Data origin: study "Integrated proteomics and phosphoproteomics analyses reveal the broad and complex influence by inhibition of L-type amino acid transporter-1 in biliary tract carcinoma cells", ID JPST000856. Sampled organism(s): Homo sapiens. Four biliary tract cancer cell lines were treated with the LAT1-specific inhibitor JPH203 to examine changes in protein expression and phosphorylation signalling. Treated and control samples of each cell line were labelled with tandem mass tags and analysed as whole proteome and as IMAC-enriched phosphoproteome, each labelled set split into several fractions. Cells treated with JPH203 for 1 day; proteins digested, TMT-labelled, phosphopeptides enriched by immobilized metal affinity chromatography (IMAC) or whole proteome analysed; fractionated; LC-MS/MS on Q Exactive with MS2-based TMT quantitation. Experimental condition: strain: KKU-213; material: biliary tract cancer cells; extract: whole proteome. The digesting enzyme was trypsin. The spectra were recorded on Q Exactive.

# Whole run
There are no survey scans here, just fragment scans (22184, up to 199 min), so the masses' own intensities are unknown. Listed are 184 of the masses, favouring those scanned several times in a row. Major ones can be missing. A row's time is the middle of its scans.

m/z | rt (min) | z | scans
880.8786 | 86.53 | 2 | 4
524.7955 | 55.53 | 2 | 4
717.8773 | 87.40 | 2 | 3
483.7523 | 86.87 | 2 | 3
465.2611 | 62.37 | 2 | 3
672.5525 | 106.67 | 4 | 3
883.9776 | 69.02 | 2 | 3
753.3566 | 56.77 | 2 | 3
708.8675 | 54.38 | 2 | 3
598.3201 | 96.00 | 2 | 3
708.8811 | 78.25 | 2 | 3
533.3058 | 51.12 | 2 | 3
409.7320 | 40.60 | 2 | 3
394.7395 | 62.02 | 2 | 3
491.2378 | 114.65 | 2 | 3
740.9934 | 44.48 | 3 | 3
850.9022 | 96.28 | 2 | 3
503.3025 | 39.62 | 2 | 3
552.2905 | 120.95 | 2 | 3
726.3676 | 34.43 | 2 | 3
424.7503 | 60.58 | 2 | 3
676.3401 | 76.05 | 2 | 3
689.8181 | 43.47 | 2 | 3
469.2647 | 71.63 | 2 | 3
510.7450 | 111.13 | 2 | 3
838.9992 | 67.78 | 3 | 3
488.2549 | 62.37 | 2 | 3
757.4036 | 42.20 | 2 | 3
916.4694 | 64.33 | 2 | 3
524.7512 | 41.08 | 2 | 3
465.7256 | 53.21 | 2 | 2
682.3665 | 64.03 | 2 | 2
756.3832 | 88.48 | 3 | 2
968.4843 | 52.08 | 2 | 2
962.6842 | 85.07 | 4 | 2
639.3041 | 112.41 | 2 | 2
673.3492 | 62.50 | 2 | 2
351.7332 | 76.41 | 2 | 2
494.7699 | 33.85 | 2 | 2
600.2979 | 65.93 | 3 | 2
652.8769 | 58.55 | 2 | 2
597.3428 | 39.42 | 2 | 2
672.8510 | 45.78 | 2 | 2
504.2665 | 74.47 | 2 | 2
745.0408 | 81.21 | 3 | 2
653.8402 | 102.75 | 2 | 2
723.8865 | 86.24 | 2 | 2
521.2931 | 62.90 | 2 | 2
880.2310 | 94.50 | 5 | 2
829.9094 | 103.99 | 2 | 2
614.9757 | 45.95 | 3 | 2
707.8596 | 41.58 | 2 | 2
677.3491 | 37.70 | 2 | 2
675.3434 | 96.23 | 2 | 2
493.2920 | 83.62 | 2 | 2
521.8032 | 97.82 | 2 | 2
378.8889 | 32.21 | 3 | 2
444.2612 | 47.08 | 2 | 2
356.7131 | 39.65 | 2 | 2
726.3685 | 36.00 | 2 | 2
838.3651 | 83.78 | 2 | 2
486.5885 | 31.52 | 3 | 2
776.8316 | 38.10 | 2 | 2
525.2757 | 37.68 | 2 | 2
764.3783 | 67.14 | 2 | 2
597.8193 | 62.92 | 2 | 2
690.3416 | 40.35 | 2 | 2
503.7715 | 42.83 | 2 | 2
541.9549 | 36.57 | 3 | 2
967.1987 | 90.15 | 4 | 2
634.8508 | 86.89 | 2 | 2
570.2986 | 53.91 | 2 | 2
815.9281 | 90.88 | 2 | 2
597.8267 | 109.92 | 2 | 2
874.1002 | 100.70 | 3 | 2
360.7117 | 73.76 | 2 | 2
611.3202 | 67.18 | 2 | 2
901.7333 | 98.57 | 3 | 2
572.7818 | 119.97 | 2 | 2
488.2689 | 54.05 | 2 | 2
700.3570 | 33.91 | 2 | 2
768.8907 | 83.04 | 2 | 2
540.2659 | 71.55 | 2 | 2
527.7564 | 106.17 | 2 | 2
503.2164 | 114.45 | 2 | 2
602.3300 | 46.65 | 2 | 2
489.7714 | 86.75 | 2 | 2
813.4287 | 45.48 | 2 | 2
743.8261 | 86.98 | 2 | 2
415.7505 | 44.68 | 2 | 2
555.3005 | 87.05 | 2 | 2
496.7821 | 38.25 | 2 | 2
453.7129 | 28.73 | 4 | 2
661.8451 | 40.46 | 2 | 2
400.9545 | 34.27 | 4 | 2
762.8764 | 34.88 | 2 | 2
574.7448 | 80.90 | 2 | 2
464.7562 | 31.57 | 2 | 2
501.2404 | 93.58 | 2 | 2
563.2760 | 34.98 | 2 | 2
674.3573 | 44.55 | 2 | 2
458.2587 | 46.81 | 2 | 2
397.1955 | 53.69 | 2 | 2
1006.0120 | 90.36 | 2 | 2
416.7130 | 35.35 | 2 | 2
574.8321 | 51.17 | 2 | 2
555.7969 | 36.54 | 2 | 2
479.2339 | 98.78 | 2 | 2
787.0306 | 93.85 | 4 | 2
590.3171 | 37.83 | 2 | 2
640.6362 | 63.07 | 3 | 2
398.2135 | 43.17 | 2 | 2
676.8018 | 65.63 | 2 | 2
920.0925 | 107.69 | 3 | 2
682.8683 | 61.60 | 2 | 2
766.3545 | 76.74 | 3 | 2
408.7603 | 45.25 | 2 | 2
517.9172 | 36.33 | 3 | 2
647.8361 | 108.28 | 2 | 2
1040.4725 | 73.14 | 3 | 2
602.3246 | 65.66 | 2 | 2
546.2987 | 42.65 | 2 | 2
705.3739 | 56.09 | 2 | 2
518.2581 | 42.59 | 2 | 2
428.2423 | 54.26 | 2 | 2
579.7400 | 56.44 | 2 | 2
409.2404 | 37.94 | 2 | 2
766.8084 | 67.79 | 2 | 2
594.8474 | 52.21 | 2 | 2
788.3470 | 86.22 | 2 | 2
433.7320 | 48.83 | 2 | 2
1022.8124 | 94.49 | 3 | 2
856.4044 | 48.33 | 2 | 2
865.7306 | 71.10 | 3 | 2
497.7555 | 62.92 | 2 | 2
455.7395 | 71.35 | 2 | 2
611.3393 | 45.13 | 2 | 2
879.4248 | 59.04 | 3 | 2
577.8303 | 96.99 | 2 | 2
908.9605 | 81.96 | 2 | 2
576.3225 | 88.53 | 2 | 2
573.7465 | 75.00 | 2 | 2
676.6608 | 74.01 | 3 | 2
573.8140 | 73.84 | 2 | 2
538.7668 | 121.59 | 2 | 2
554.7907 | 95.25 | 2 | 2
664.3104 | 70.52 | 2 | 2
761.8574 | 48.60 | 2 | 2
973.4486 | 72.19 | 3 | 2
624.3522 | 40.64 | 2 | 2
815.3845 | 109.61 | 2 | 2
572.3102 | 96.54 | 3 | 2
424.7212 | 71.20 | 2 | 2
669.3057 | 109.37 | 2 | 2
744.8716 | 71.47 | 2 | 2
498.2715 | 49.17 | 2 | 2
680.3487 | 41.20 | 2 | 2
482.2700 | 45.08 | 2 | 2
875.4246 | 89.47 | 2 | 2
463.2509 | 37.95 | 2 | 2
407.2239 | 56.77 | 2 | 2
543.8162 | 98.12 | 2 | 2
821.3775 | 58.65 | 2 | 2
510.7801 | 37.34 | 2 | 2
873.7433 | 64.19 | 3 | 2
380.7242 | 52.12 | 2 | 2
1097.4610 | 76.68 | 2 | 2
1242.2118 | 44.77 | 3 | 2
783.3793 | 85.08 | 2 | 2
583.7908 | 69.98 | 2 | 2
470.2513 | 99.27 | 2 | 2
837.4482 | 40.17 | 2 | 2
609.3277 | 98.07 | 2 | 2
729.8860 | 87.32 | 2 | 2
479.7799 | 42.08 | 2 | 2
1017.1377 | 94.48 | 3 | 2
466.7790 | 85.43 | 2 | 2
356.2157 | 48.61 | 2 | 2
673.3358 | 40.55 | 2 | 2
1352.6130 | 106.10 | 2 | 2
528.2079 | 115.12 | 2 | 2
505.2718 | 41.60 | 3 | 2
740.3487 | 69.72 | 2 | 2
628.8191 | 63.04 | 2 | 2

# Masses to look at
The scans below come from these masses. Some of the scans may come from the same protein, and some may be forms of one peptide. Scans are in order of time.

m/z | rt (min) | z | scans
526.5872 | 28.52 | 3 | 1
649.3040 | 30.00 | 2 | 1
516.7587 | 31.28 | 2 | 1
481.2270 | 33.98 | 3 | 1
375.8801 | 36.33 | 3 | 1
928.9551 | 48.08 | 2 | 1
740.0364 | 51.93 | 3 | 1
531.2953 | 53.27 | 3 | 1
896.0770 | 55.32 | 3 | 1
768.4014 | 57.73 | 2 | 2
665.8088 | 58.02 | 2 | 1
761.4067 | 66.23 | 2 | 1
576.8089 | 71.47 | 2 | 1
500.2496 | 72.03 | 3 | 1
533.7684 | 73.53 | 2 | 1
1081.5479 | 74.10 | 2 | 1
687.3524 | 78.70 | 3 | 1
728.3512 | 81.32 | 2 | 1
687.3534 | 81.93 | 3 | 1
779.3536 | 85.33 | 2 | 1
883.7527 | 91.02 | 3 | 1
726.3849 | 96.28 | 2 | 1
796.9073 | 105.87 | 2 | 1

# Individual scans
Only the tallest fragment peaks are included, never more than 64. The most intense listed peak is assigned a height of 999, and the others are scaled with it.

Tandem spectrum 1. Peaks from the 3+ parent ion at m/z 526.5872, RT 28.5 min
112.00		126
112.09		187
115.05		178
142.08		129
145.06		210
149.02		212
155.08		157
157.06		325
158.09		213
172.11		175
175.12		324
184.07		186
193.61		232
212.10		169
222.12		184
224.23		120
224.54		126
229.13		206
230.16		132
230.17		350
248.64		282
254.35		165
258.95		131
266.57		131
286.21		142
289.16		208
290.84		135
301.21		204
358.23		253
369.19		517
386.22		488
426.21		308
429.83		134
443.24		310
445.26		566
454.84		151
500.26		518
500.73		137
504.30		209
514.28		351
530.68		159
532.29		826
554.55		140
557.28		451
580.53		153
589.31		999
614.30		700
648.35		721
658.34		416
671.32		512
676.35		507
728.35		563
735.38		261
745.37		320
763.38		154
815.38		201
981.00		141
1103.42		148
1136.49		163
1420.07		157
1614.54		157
Potential peptides:
* [TMT6plex]-AGSSGSSSGGGGGGPGGR (99%)
Fragment annotation:
112.09  immonium R-NH3
115.05  GG internal
145.06  GS internal
155.08  GP internal
158.09  y(1)-NH3+
175.12  y(1)+
193.61  y(4)++
212.10  GGP internal
222.12  y(5)++
230.17  intact tag
289.16  y(3)+
301.21  b(1)+
358.23  b(2)+
369.19  y(4)-NH3+
386.22  y(4)+
426.21  y(5)-NH3+
443.24  y(5)+
445.26  b(3)+
500.26  y(6)+
504.30  a(4)+
514.28  b(4)-H2O+
532.29  b(4)+
557.28  y(7)+
589.31  b(5)+
614.30  y(8)+
648.35  a(6)+
658.34  b(6)-H2O+
671.32  y(9)+
676.35  b(6)+
728.35  y(10)+
735.38  a(7)+
745.37  b(7)-H2O+
763.38  b(7)+
815.38  y(11)+

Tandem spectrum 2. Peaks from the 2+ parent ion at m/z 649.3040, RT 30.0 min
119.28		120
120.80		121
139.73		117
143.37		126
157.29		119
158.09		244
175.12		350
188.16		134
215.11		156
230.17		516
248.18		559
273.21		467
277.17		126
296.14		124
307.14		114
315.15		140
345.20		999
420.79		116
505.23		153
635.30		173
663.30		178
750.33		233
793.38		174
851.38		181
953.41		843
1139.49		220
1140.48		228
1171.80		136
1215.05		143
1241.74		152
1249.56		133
Potential peptides:
* [TMT6plex]-N[Deamidated]C[Carbamidomethyl]SASTSQGR (99%)
Fragment annotation:
158.09  y(1)-NH3+
175.12  y(1)+
215.11  y(2)-NH3+
230.17  intact tag
345.20  b(1)+
505.23  b(2)+
635.30  y(6)+
663.30  b(4)+
750.33  b(5)+
793.38  y(8)+
851.38  b(6)+
953.41  y(9)+

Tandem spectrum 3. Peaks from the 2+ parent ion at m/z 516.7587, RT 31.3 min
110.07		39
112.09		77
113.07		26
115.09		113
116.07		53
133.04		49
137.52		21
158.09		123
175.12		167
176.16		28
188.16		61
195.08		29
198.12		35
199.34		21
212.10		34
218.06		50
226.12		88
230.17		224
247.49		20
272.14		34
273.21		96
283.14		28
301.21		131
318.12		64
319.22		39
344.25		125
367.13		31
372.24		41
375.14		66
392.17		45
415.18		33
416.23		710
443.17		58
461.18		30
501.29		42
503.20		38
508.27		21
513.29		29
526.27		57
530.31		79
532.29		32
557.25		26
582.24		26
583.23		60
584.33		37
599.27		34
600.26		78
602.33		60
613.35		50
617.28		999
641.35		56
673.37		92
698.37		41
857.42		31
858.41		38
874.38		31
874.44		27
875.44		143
Potential peptides:
* [TMT6plex]-ADPQGC[Carbamidomethyl]R (99%)
Fragment annotation:
112.09  immonium R-NH3
133.04  immonium C(cam)
158.09  y(1)-NH3+
175.12  y(1)+
198.12  PQ-CO internal
218.06  GC[Carbamidomethyl] internal
226.12  PQ internal
230.17  intact tag
273.21  a(1)+
283.14  PQG internal
301.21  b(1)+
318.12  y(2)-NH3+
375.14  y(3)-NH3+
392.17  y(3)+
416.23  b(2)+
443.17  PQGC[Carbamidomethyl] internal
503.20  y(4)-NH3+
513.29  b(3)+
600.26  y(5)-NH3+
613.35  a(4)+
617.28  y(5)+
641.35  b(4)+
698.37  b(5)+

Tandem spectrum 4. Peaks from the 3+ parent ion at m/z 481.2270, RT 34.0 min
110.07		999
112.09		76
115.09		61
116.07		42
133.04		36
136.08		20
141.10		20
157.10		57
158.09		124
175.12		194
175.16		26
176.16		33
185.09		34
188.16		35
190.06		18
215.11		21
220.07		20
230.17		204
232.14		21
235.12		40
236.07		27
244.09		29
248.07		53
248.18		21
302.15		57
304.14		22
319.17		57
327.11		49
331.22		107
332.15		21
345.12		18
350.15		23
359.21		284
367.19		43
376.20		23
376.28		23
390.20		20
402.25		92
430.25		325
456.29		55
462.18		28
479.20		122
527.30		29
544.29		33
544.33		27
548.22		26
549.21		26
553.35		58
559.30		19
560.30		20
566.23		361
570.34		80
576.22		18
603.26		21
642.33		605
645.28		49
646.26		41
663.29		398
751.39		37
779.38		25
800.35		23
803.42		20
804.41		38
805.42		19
Potential peptides:
* [TMT6plex]-EAPDHPSC[Carbamidomethyl]SGR (99%)
Fragment annotation:
110.07  immonium H
112.09  immonium R-NH3
133.04  immonium C(cam)
157.10  PS-CO internal
158.09  y(1)-NH3+
175.12  y(1)+
185.09  PS internal
215.11  y(2)-NH3+
220.07  SC[Carbamidomethyl]-CO internal
230.17  intact tag
232.14  y(2)+
235.12  HP internal
248.07  SC[Carbamidomethyl] internal
302.15  y(3)-NH3+
319.17  y(3)+
327.11  PSC[Carbamidomethyl]-H2O internal
331.22  a(1)+
332.15  y(6)++
345.12  PSC[Carbamidomethyl] internal
350.15  PDH internal
359.21  b(1)+
390.20  b(5)++
402.25  a(2)+
430.25  b(2)+
462.18  y(4)-NH3+
479.20  y(4)+
527.30  b(3)+
548.22  y(5)-H2O+
549.21  y(5)-NH3+
566.23  y(5)+
642.33  b(4)+
645.28  y(6)-H2O+
646.26  y(6)-NH3+
663.29  y(6)+
751.39  a(5)+
779.38  b(5)+
800.35  y(7)+

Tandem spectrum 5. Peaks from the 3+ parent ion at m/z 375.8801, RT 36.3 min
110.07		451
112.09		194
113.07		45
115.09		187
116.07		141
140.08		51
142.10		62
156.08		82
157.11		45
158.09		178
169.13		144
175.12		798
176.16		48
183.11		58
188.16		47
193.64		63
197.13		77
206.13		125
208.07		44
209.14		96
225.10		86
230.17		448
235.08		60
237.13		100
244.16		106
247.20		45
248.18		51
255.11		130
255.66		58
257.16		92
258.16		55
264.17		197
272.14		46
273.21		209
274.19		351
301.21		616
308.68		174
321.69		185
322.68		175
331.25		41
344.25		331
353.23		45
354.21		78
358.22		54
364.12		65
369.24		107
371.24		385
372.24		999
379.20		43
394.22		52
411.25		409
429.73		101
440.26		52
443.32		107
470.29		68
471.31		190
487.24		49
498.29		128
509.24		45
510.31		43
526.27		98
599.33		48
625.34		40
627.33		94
Potential peptides:
* [TMT6plex]-AAVEN[Deamidated]HVR (99%)
Fragment annotation:
110.07  immonium H
112.09  immonium R-NH3
157.11  y(1)-H2O+
158.09  y(1)-NH3+
175.12  y(1)+
206.13  y(3)++
209.14  HV-CO internal
230.17  intact tag
237.13  HV internal
257.16  y(2)-NH3+
273.21  a(1)+
274.19  y(2)+
301.21  b(1)+
344.25  a(2)+
372.24  b(2)+
394.22  y(3)-NH3+
411.25  y(3)+
443.32  a(3)+
471.31  b(3)+
509.24  y(4)-NH3+
526.27  y(4)+

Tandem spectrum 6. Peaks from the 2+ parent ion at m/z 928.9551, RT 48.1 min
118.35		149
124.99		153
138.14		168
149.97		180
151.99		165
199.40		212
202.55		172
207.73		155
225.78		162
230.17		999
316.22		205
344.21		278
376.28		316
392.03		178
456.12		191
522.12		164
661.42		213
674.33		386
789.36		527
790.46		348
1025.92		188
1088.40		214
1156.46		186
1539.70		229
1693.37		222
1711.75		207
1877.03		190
Potential peptides:
* [TMT6plex]-NSQDDYDEERK[TMT6plex] (99%)
Fragment annotation:
230.17  intact tag
316.22  a(1)+
344.21  b(1)+
376.28  y(1)+
661.42  y(3)+
674.33  b(4)+
789.36  b(5)+
790.46  y(4)+

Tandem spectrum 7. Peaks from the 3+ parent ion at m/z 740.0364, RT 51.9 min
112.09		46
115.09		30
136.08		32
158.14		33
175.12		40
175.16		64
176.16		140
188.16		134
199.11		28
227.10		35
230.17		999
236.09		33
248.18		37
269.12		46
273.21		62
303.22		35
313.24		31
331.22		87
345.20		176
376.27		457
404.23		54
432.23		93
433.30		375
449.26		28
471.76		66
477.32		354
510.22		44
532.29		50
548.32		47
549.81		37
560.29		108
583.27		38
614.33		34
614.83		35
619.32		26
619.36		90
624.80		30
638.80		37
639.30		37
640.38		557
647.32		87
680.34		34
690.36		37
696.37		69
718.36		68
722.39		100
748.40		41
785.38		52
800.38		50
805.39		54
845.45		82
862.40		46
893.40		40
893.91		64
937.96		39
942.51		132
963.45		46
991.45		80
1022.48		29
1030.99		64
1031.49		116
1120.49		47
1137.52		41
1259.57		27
Potential peptides:
* [TMT6plex]-DSQSASGEERPPEADGK[TMT6plex] (99%)
Fragment annotation:
112.09  immonium R-NH3
230.17  intact tag
345.20  b(1)+
376.27  y(1)+
404.23  a(2)+
432.23  b(2)+
433.30  y(2)+
471.76  y(7)++
510.22  PPEAD internal
532.29  a(3)+
548.32  y(3)+
549.81  y(8)++
560.29  b(3)+
614.33  y(9)++
614.83  y(9)++ 13C
619.32  a(4)+
619.36  y(4)+
638.80  b(10)++
639.30  b(10)++ 13C
647.32  b(4)+
690.36  a(5)+
718.36  b(5)+
748.40  y(5)+
805.39  b(6)+
845.45  y(6)+
862.40  b(7)+
893.40  b(15)++
893.91  b(15)++ 13C
942.51  y(7)+
963.45  a(8)+
991.45  b(8)+
1120.49  b(9)+
1259.57  b(10)-NH3+

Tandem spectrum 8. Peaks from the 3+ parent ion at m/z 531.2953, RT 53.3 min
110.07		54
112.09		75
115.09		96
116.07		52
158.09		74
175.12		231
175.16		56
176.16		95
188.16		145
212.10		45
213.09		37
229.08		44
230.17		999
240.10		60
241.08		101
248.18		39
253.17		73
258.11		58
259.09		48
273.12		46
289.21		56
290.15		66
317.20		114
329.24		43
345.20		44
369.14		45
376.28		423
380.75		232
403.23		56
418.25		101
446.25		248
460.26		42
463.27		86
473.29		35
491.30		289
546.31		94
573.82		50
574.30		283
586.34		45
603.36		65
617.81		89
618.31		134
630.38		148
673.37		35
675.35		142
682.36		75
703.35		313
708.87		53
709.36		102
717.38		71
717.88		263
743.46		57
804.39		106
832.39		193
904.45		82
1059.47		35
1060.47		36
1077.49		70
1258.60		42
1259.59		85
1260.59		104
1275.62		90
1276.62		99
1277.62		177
Potential peptides:
* [TMT6plex]-SEQEELRDK[TMT6plex] (99%)
Fragment annotation:
112.09  immonium R-NH3
230.17  intact tag
289.21  a(1)+
317.20  b(1)+
376.28  y(1)+
380.75  y(4)++
418.25  a(2)+
446.25  b(2)+
473.29  y(2)-H2O+
491.30  y(2)+
546.31  a(3)+
573.82  y(7)++
574.30  b(3)+
630.38  y(3)-NH3+
675.35  a(4)+
703.35  b(4)+
743.46  y(4)-NH3+
804.39  a(5)+
832.39  b(5)+

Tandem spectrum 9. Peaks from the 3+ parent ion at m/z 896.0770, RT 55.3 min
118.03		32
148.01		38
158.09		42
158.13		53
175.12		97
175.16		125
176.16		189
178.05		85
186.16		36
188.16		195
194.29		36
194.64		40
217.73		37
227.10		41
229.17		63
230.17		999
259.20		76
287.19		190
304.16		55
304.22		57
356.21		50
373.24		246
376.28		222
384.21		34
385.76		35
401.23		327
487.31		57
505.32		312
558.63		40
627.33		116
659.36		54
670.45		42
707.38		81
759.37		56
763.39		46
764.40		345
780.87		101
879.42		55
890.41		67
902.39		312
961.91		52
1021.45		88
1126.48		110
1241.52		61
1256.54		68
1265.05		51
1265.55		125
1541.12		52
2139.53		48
Potential peptides:
* [TMT6plex]-GNPEC[Carbamidomethyl]DGK[TMT6plex]EDC[Carbamidomethyl]SDGSDEK[TMT6plex] (99%)
Fragment annotation:
227.10  PE internal
230.17  intact tag
259.20  a(1)+
287.19  b(1)+
373.24  a(2)+
376.28  y(1)+
384.21  b(2)-NH3+
401.23  b(2)+
487.31  y(2)-H2O+
505.32  y(2)+
627.33  b(4)+
659.36  DGK[TMT6plex]E internal
707.38  y(4)+
764.40  y(5)+
780.87  b(10)++
879.42  y(6)+
902.39  b(6)+
961.91  b(13)++
1021.45  y(14)-H2O++
1126.48  y(8)+
1241.52  y(9)+

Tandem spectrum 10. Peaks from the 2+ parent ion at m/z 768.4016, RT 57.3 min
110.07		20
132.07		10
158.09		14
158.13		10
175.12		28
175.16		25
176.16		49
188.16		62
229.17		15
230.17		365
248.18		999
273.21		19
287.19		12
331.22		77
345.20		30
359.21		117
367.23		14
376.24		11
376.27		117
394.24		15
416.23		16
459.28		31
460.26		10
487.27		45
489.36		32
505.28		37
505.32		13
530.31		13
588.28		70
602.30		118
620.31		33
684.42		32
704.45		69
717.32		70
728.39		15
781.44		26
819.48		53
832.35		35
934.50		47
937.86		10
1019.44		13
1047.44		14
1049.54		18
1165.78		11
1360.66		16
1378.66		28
Potential peptides:
* [TMT6plex]-EQN[Deamidated]N[Deamidated]DSQLK[TMT6plex] (99%)
Fragment annotation:
230.17  intact tag
331.22  a(1)+
359.21  b(1)+
376.27  y(1)+
459.28  a(2)+
487.27  b(2)+
489.36  y(2)+
602.30  b(3)+
704.45  y(4)+
717.32  b(4)+
819.48  y(5)+
832.35  b(5)+
934.50  y(6)+
1019.44  a(7)+
1047.44  b(7)+
1049.54  y(7)+

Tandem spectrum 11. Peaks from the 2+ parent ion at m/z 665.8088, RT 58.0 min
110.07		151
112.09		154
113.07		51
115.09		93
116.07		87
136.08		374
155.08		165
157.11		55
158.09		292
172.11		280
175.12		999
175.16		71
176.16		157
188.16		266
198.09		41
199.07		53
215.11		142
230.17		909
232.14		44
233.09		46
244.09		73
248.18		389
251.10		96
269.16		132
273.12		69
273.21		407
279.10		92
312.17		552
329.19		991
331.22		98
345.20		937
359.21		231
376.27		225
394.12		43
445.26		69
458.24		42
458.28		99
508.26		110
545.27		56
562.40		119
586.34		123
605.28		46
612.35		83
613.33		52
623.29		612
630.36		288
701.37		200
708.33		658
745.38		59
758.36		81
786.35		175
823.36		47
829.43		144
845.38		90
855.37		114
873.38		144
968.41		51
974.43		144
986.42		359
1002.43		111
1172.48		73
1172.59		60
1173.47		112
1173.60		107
Potential peptides:
* [TMT6plex]-N[Deamidated]YDYSEPGR (99%)
Fragment annotation:
112.09  immonium R-NH3
136.08  immonium Y
155.08  PG internal
157.11  y(1)-H2O+
158.09  y(1)-NH3+
175.12  y(1)+
215.11  y(2)-NH3+
230.17  intact tag
232.14  y(2)+
233.09  YS-H2O internal
251.10  YS internal
279.10  YD internal
312.17  y(3)-NH3+
329.19  y(3)+
345.20  b(1)+
458.24  y(4)+
508.26  b(2)+
545.27  y(5)+
623.29  b(3)+
708.33  y(6)+
758.36  a(4)+
786.35  b(4)+
823.36  y(7)+
845.38  a(5)+
855.37  b(5)-H2O+
873.38  b(5)+
968.41  y(8)-H2O+
974.43  a(6)+
986.42  y(8)+
1002.43  b(6)+

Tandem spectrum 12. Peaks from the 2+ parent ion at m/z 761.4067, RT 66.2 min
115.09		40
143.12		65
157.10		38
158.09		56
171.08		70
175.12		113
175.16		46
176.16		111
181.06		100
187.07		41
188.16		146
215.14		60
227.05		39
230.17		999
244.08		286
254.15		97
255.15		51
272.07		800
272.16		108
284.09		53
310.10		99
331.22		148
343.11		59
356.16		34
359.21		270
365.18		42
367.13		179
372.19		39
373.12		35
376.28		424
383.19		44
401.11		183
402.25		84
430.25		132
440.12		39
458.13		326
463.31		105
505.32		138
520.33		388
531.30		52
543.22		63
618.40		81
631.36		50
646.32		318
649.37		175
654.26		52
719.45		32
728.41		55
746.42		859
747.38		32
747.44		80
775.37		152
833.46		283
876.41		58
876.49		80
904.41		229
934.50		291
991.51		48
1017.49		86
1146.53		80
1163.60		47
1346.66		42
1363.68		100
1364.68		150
Potential peptides:
* [TMT6plex]-EATDEELEK[TMT6plex] (99%)
Fragment annotation:
230.17  intact tag
331.22  a(1)+
359.21  b(1)+
376.28  y(1)+
402.25  a(2)+
430.25  b(2)+
505.32  y(2)+
531.30  b(3)+
618.40  y(3)+
646.32  b(4)+
747.38  a(5)+
775.37  b(5)+
876.41  a(6)+
876.49  y(5)+
904.41  b(6)+
991.51  y(6)+
1017.49  b(7)+
1146.53  b(8)+
1163.60  y(8)+

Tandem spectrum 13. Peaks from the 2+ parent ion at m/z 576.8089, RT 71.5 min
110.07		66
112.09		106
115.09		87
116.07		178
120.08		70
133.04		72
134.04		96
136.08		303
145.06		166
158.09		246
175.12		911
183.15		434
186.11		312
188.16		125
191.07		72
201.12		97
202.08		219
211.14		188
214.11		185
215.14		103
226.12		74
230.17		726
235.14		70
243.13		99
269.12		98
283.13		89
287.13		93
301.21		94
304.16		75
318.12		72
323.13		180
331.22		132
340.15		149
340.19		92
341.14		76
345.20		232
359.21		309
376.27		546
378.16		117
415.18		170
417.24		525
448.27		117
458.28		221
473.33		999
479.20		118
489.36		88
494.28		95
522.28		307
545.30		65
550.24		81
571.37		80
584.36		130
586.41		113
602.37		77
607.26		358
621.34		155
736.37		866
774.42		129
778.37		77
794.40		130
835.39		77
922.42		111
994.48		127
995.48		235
Potential peptides:
* [TMT6plex]-EYVDLER (99%)
Fragment annotation:
112.09  immonium R-NH3
136.08  immonium Y
158.09  y(1)-NH3+
175.12  y(1)+
230.17  intact tag
287.13  y(2)-NH3+
304.16  y(2)+
331.22  a(1)+
359.21  b(1)+
378.16  YVD internal
417.24  y(3)+
494.28  a(2)+
522.28  b(2)+
621.34  b(3)+
736.37  b(4)+
794.40  y(6)+

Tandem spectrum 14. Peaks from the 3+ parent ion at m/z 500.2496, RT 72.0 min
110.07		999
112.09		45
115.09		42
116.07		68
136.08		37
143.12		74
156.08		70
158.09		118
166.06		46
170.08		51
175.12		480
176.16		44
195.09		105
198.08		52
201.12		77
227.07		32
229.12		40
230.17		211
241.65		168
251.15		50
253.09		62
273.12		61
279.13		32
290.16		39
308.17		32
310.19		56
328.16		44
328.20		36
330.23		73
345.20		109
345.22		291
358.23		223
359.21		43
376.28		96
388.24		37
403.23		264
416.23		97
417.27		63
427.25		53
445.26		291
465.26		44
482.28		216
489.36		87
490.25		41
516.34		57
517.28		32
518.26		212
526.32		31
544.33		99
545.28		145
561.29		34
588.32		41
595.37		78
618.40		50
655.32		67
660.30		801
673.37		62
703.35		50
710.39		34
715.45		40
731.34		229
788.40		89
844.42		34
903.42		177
Potential peptides:
* [TMT6plex]-DAEDALHN[Deamidated]LDR (99%)
Fragment annotation:
110.07  immonium H
112.09  immonium R-NH3
158.09  y(1)-NH3+
175.12  y(1)+
201.12  N[Deamidated]L-CO internal
229.12  N[Deamidated]L internal
230.17  intact tag
251.15  LH internal
253.09  HN[Deamidated] internal
273.12  y(2)-NH3+
328.16  y(5)++
345.20  b(1)+
388.24  a(2)+
403.23  y(3)+
416.23  b(2)+
517.28  a(3)+
518.26  y(4)+
545.28  b(3)+
655.32  y(5)+
660.30  b(4)+
703.35  a(5)+
731.34  b(5)+
844.42  b(6)+

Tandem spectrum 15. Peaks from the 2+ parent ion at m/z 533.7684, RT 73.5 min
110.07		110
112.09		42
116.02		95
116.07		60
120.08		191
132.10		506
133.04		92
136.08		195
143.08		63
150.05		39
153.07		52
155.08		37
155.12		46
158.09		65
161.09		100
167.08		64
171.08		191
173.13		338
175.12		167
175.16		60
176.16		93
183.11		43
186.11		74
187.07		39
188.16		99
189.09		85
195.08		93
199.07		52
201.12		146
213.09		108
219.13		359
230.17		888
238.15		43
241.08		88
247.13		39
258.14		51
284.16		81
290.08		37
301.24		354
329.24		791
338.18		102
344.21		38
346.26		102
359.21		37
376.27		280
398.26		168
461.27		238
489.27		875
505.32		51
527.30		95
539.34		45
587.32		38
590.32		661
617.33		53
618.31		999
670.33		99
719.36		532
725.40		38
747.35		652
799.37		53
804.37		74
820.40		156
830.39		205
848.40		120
Potential peptides:
* [TMT6plex]-VC[Carbamidomethyl]EETSL (99%)
Fragment annotation:
132.10  y(1)+
133.04  immonium C(cam)
161.09  TS-CO internal
171.08  TS-H2O internal
189.09  TS internal
201.12  y(2)-H2O+
219.13  y(2)+
230.17  intact tag
290.08  C[Carbamidomethyl]E internal
301.24  a(1)+
329.24  b(1)+
461.27  a(2)+
489.27  b(2)+
590.32  a(3)+
618.31  b(3)+
719.36  a(4)+
747.35  b(4)+
820.40  a(5)+
830.39  b(5)-H2O+
848.40  b(5)+

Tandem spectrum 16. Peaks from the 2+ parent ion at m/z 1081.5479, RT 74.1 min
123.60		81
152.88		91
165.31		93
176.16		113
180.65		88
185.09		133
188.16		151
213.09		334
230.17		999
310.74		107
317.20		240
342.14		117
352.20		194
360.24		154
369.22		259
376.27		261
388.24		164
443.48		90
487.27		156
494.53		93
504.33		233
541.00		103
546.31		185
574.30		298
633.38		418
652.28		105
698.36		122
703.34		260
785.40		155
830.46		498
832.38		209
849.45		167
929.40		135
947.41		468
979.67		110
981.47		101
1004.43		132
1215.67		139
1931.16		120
Potential peptides:
* [TMT6plex]-SAGEEEDGPVLTDEQK[TMT6plex] (99%)
Fragment annotation:
230.17  intact tag
317.20  b(1)+
360.24  a(2)+
376.27  y(1)+
388.24  b(2)+
504.33  y(2)+
546.31  a(4)+
574.30  b(4)+
633.38  y(3)+
703.34  b(5)+
832.38  b(6)+
849.45  y(5)+
929.40  b(7)-H2O+
947.41  b(7)+
1004.43  b(8)+
1215.67  y(9)+

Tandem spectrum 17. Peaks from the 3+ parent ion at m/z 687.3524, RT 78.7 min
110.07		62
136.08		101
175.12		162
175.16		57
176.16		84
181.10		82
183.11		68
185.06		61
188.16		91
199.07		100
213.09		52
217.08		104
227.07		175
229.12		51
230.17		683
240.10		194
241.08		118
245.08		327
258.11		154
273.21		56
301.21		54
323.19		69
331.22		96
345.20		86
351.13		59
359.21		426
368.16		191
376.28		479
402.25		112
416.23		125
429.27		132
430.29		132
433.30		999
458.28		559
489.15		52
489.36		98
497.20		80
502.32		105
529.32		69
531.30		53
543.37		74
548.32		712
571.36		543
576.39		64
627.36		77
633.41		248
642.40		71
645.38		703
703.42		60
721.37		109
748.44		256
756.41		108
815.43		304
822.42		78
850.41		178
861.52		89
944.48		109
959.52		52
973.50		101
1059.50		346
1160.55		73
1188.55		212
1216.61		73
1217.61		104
Potential peptides:
* [TMT6plex]-EVLN[Deamidated]EEDEVQPN[Deamidated]GK[TMT6plex] (95%)
Fragment annotation:
213.09  PN[Deamidated] internal
217.08  N[Deamidated]E-CO internal
227.07  N[Deamidated]E-H2O internal
229.12  LN[Deamidated] internal
230.17  intact tag
245.08  N[Deamidated]E internal
323.19  y(4)++
331.22  a(1)+
359.21  b(1)+
376.28  y(1)+
430.29  a(2)+
433.30  y(2)+
458.28  b(2)+
489.15  N[Deamidated]EED internal
531.30  y(3)-NH3+
543.37  a(3)+
548.32  y(3)+
571.36  b(3)+
627.36  y(4)-H2O+
645.38  y(4)+
756.41  y(5)-NH3+
815.43  b(5)+
944.48  b(6)+
1059.50  b(7)+
1160.55  a(8)+
1188.55  b(8)+

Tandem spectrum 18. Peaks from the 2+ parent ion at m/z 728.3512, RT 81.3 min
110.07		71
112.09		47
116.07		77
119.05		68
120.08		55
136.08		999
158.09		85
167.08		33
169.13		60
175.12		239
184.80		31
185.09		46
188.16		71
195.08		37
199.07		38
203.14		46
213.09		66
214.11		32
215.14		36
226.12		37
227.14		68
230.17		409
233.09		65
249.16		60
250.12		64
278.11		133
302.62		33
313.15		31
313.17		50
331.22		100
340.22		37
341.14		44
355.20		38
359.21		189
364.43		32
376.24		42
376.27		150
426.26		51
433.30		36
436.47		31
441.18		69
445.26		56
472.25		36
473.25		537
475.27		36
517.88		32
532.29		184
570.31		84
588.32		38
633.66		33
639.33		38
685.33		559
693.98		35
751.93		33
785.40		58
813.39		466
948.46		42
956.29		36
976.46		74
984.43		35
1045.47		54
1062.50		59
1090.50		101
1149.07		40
Potential peptides:
* [TMT6plex]-ENPN[Deamidated]QYNYIA (98%)
Fragment annotation:
136.08  immonium Y
185.09  PN[Deamidated]-CO internal
203.14  y(2)+
213.09  PN[Deamidated] internal
230.17  intact tag
250.12  YN-CO internal
278.11  YN internal
331.22  a(1)+
341.14  PN[Deamidated]Q internal
359.21  b(1)+
441.18  YNY internal
445.26  a(2)+
473.25  b(2)+
570.31  b(3)+
685.33  b(4)+
785.40  a(5)+
813.39  b(5)+
948.46  a(6)+
976.46  b(6)+
1062.50  a(7)+
1090.50  b(7)+

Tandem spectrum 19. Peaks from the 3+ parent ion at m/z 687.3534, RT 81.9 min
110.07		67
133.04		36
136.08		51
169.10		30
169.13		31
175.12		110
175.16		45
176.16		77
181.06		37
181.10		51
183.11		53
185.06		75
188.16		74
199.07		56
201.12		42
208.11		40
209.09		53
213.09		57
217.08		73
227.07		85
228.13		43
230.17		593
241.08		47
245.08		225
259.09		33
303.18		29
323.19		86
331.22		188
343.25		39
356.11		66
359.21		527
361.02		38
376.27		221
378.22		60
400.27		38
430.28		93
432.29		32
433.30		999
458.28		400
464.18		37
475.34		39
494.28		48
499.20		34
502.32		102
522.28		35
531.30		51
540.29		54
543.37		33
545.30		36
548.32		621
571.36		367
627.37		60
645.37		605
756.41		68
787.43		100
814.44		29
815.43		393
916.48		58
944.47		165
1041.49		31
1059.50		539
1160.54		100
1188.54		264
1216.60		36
Same precursor as scan 17, but 3 min later. The peaks in common include that scan's b(6)+, b(7)+, b(8)+, y(1)+, y(2)+, y(3)+, y(4)+ and y(4)++.
Potential peptides:
* [TMT6plex]-EVLN[Deamidated]EEDEVQPN[Deamidated]GK[TMT6plex] (95%)
Fragment annotation:
213.09  PN[Deamidated] internal
217.08  N[Deamidated]E-CO internal
227.07  N[Deamidated]E-H2O internal
228.13  VQ internal
230.17  intact tag
241.08  EE-H2O internal
245.08  N[Deamidated]E internal
259.09  EE internal
323.19  y(4)++
331.22  a(1)+
359.21  b(1)+
376.27  y(1)+
430.28  a(2)+
433.30  y(2)+
458.28  b(2)+
531.30  y(3)-NH3+
543.37  a(3)+
548.32  y(3)+
571.36  b(3)+
627.37  y(4)-H2O+
645.37  y(4)+
756.41  y(5)-NH3+
787.43  a(5)+
815.43  b(5)+
916.48  a(6)+
944.47  b(6)+
1041.49  b(7)-H2O+
1059.50  b(7)+
1160.54  a(8)+
1188.54  b(8)+

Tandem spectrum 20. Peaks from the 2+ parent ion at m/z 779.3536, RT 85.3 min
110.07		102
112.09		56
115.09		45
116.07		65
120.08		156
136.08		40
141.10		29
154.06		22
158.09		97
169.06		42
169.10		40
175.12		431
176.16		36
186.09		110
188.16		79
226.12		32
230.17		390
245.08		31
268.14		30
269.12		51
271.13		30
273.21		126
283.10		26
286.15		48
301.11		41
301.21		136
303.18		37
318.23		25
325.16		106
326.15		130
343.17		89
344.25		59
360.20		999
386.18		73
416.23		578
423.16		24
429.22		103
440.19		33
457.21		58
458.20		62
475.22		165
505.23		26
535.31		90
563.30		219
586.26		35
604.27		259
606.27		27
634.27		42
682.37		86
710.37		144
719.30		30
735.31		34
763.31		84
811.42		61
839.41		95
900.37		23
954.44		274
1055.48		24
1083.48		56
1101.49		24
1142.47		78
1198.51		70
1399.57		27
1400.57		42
Potential peptides:
* [TMT6plex]-ADFFEDEN[Deamidated]GQR (99%)
Fragment annotation:
112.09  immonium R-NH3
120.08  immonium F
158.09  y(1)-NH3+
175.12  y(1)+
186.09  GQ internal
230.17  intact tag
245.08  ED internal
273.21  a(1)+
286.15  y(2)-NH3+
301.11  N[Deamidated]GQ internal
301.21  b(1)+
303.18  y(2)+
343.17  y(3)-NH3+
360.20  y(3)+
416.23  b(2)+
457.21  y(4)-H2O+
458.20  y(4)-NH3+
475.22  y(4)+
535.31  a(3)+
563.30  b(3)+
586.26  y(5)-H2O+
604.27  y(5)+
682.37  a(4)+
710.37  b(4)+
719.30  y(6)+
811.42  a(5)+
839.41  b(5)+
954.44  b(6)+
1055.48  a(7)+
1083.48  b(7)+
1142.47  y(9)+
1198.51  b(8)+

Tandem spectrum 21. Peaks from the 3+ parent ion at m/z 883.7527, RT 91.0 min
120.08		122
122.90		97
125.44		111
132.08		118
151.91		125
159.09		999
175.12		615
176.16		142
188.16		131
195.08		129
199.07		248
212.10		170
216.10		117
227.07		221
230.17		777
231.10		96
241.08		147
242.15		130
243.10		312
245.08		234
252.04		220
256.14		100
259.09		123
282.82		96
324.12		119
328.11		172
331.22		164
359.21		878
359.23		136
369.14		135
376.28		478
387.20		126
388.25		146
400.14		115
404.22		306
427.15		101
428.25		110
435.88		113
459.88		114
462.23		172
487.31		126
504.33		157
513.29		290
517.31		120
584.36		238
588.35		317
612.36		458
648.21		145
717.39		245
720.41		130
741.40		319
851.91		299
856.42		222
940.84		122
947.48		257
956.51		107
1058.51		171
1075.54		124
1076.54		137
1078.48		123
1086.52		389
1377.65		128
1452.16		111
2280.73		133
Potential peptides:
* [TMT6plex]-EPGVEDTEWSNTQTEEAIQTR (99%)
Fragment annotation:
159.09  immonium W
175.12  y(1)+
216.10  NT internal
227.07  ED-H2O internal
230.17  intact tag
231.10  TE internal
241.08  EE-H2O internal
242.15  IQ internal
245.08  ED internal
259.09  EE internal
331.22  a(1)+
359.21  b(1)+
387.20  y(3)-NH3+
404.22  y(3)+
513.29  b(3)+
517.31  y(4)+
584.36  a(4)+
588.35  y(5)+
612.36  b(4)+
717.39  y(6)+
741.40  b(5)+
856.42  b(6)+
947.48  y(8)+
1058.51  y(9)-NH3+
1075.54  y(9)+
1076.54  y(9)+ 13C
1086.52  b(8)+
1377.65  y(12)+

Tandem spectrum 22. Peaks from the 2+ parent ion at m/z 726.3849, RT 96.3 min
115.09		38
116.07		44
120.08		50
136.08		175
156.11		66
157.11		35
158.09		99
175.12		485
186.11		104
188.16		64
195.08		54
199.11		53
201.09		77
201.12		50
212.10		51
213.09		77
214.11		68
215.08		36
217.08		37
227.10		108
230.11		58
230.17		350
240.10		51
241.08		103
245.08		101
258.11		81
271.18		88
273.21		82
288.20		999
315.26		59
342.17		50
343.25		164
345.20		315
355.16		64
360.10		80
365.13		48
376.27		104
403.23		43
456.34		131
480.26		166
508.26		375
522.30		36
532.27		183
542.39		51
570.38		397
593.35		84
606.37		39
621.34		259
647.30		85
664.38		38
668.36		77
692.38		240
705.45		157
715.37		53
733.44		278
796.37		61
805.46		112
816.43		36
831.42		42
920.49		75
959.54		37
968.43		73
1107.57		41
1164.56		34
Potential peptides:
* [TMT6plex]-DYIALN[Deamidated]EDLR (95%)
Fragment annotation:
136.08  immonium Y
157.11  y(1)-H2O+
158.09  y(1)-NH3+
175.12  y(1)+
217.08  N[Deamidated]E-CO internal
230.17  intact tag
245.08  N[Deamidated]E internal
271.18  y(2)-NH3+
288.20  y(2)+
345.20  b(1)+
360.10  N[Deamidated]ED internal
403.23  y(3)+
480.26  a(2)+
508.26  b(2)+
532.27  y(4)+
593.35  a(3)+
621.34  b(3)+
647.30  y(5)+
664.38  a(4)+
692.38  b(4)+
805.46  b(5)+
831.42  y(7)+
920.49  b(6)+
1107.57  y(9)+
1164.56  b(8)+

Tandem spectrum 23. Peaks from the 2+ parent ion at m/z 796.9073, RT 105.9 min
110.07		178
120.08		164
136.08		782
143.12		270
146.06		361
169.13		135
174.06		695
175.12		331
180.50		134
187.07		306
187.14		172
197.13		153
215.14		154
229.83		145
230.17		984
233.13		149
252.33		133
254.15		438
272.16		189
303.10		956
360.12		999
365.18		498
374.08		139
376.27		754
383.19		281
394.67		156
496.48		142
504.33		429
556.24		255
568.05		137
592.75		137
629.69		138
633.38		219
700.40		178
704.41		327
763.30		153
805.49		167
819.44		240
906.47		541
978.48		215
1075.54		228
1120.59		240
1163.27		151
Potential peptides:
* [Acetyl]-MEGLTLSDAEQK[TMT6plex] (99%)
Fragment annotation:
146.06  a(1)+
174.06  b(1)+
187.07  EG internal
187.14  LT-CO internal
197.13  LT-H2O internal
215.14  LT internal
230.17  intact tag
254.15  GLT-H2O internal
272.16  GLT internal
303.10  b(2)+
360.12  b(3)+
376.27  y(1)+
504.33  y(2)+
556.24  b(5)-H2O+
633.38  y(3)+
704.41  y(4)+
819.44  y(5)+
906.47  y(6)+
1120.59  y(8)+

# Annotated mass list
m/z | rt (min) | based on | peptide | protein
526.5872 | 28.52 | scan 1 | [TMT6plex]-AGSSGSSSGGGGGGPGGR | PRRC2A
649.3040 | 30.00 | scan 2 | [TMT6plex]-N[Deamidated]C[Carbamidomethyl]SASTSQGR | ARL6IP4
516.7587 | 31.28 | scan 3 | [TMT6plex]-ADPQGC[Carbamidomethyl]R | IRS1
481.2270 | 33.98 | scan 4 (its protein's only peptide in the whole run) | [TMT6plex]-EAPDHPSC[Carbamidomethyl]SGR | ITGB6 (rests on one peptide)
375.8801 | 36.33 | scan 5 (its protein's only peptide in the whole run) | [TMT6plex]-AAVEN[Deamidated]HVR | RPIA (rests on one peptide)
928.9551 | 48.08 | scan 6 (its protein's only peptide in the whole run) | [TMT6plex]-NSQDDYDEERK[TMT6plex] | SRP72 (rests on one peptide)
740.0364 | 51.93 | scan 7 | [TMT6plex]-DSQSASGEERPPEADGK[TMT6plex] | PRRC2A
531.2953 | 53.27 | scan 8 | [TMT6plex]-SEQEELRDK[TMT6plex] | KRI1
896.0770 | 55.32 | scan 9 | [TMT6plex]-GNPEC[Carbamidomethyl]DGK[TMT6plex]EDC[Carbamidomethyl]SDGSDEK[TMT6plex] | ST14
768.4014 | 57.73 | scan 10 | [TMT6plex]-EQN[Deamidated]N[Deamidated]DSQLK[TMT6plex] | SMC2
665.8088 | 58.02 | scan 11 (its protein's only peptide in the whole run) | [TMT6plex]-N[Deamidated]YDYSEPGR | USP15 (rests on one peptide)
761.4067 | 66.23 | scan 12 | [TMT6plex]-EATDEELEK[TMT6plex] | CUL4B
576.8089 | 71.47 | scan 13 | [TMT6plex]-EYVDLER | CBFB
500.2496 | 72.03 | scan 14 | [TMT6plex]-DAEDALHN[Deamidated]LDR | SRSF10
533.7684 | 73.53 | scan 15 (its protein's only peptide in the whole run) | [TMT6plex]-VC[Carbamidomethyl]EETSL | OTULIN (rests on one peptide)
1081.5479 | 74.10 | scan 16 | [TMT6plex]-SAGEEEDGPVLTDEQK[TMT6plex] | ARL6IP4
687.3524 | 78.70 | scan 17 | [TMT6plex]-EVLN[Deamidated]EEDEVQPN[Deamidated]GK[TMT6plex] | ACSL3
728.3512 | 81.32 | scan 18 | [TMT6plex]-ENPN[Deamidated]QYNYIA | CUL4B
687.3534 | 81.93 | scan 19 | [TMT6plex]-EVLN[Deamidated]EEDEVQPN[Deamidated]GK[TMT6plex] | ACSL3
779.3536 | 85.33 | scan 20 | [TMT6plex]-ADFFEDEN[Deamidated]GQR | ACSL3
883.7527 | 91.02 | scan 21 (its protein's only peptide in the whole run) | [TMT6plex]-EPGVEDTEWSNTQTEEAIQTR | VRK1 (rests on one peptide)
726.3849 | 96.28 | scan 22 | [TMT6plex]-DYIALN[Deamidated]EDLR | HLA-A (or a close relative)
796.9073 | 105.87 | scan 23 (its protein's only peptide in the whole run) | [Acetyl]-MEGLTLSDAEQK[TMT6plex] | REPS1 (rests on one peptide)

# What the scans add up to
- Scans 1 and 7: 2 peptides of Protein PRRC2A (PRRC2A, P48634). These scans cover residues 360-376 and 1405-1422 of its 2157 residues.
- Scans 2 and 16: 2 peptides of ADP-ribosylation factor-like protein 6-interacting protein 4 (ARL6IP4, Q66PJ3). These scans cover residues 35-44 and 148-163 of its 237 residues.
- Scans 12 and 18: 2 peptides of Cullin-4B (CUL4B, Q13620). These scans cover residues 577-585 and 904-913 of its 913 residues.
- Scans 17, 19 and 20: 2 peptides of Fatty acid CoA ligase Acsl3 (ACSL3, O95573). These scans cover residues 109-122 and 548-558 of its 720 residues.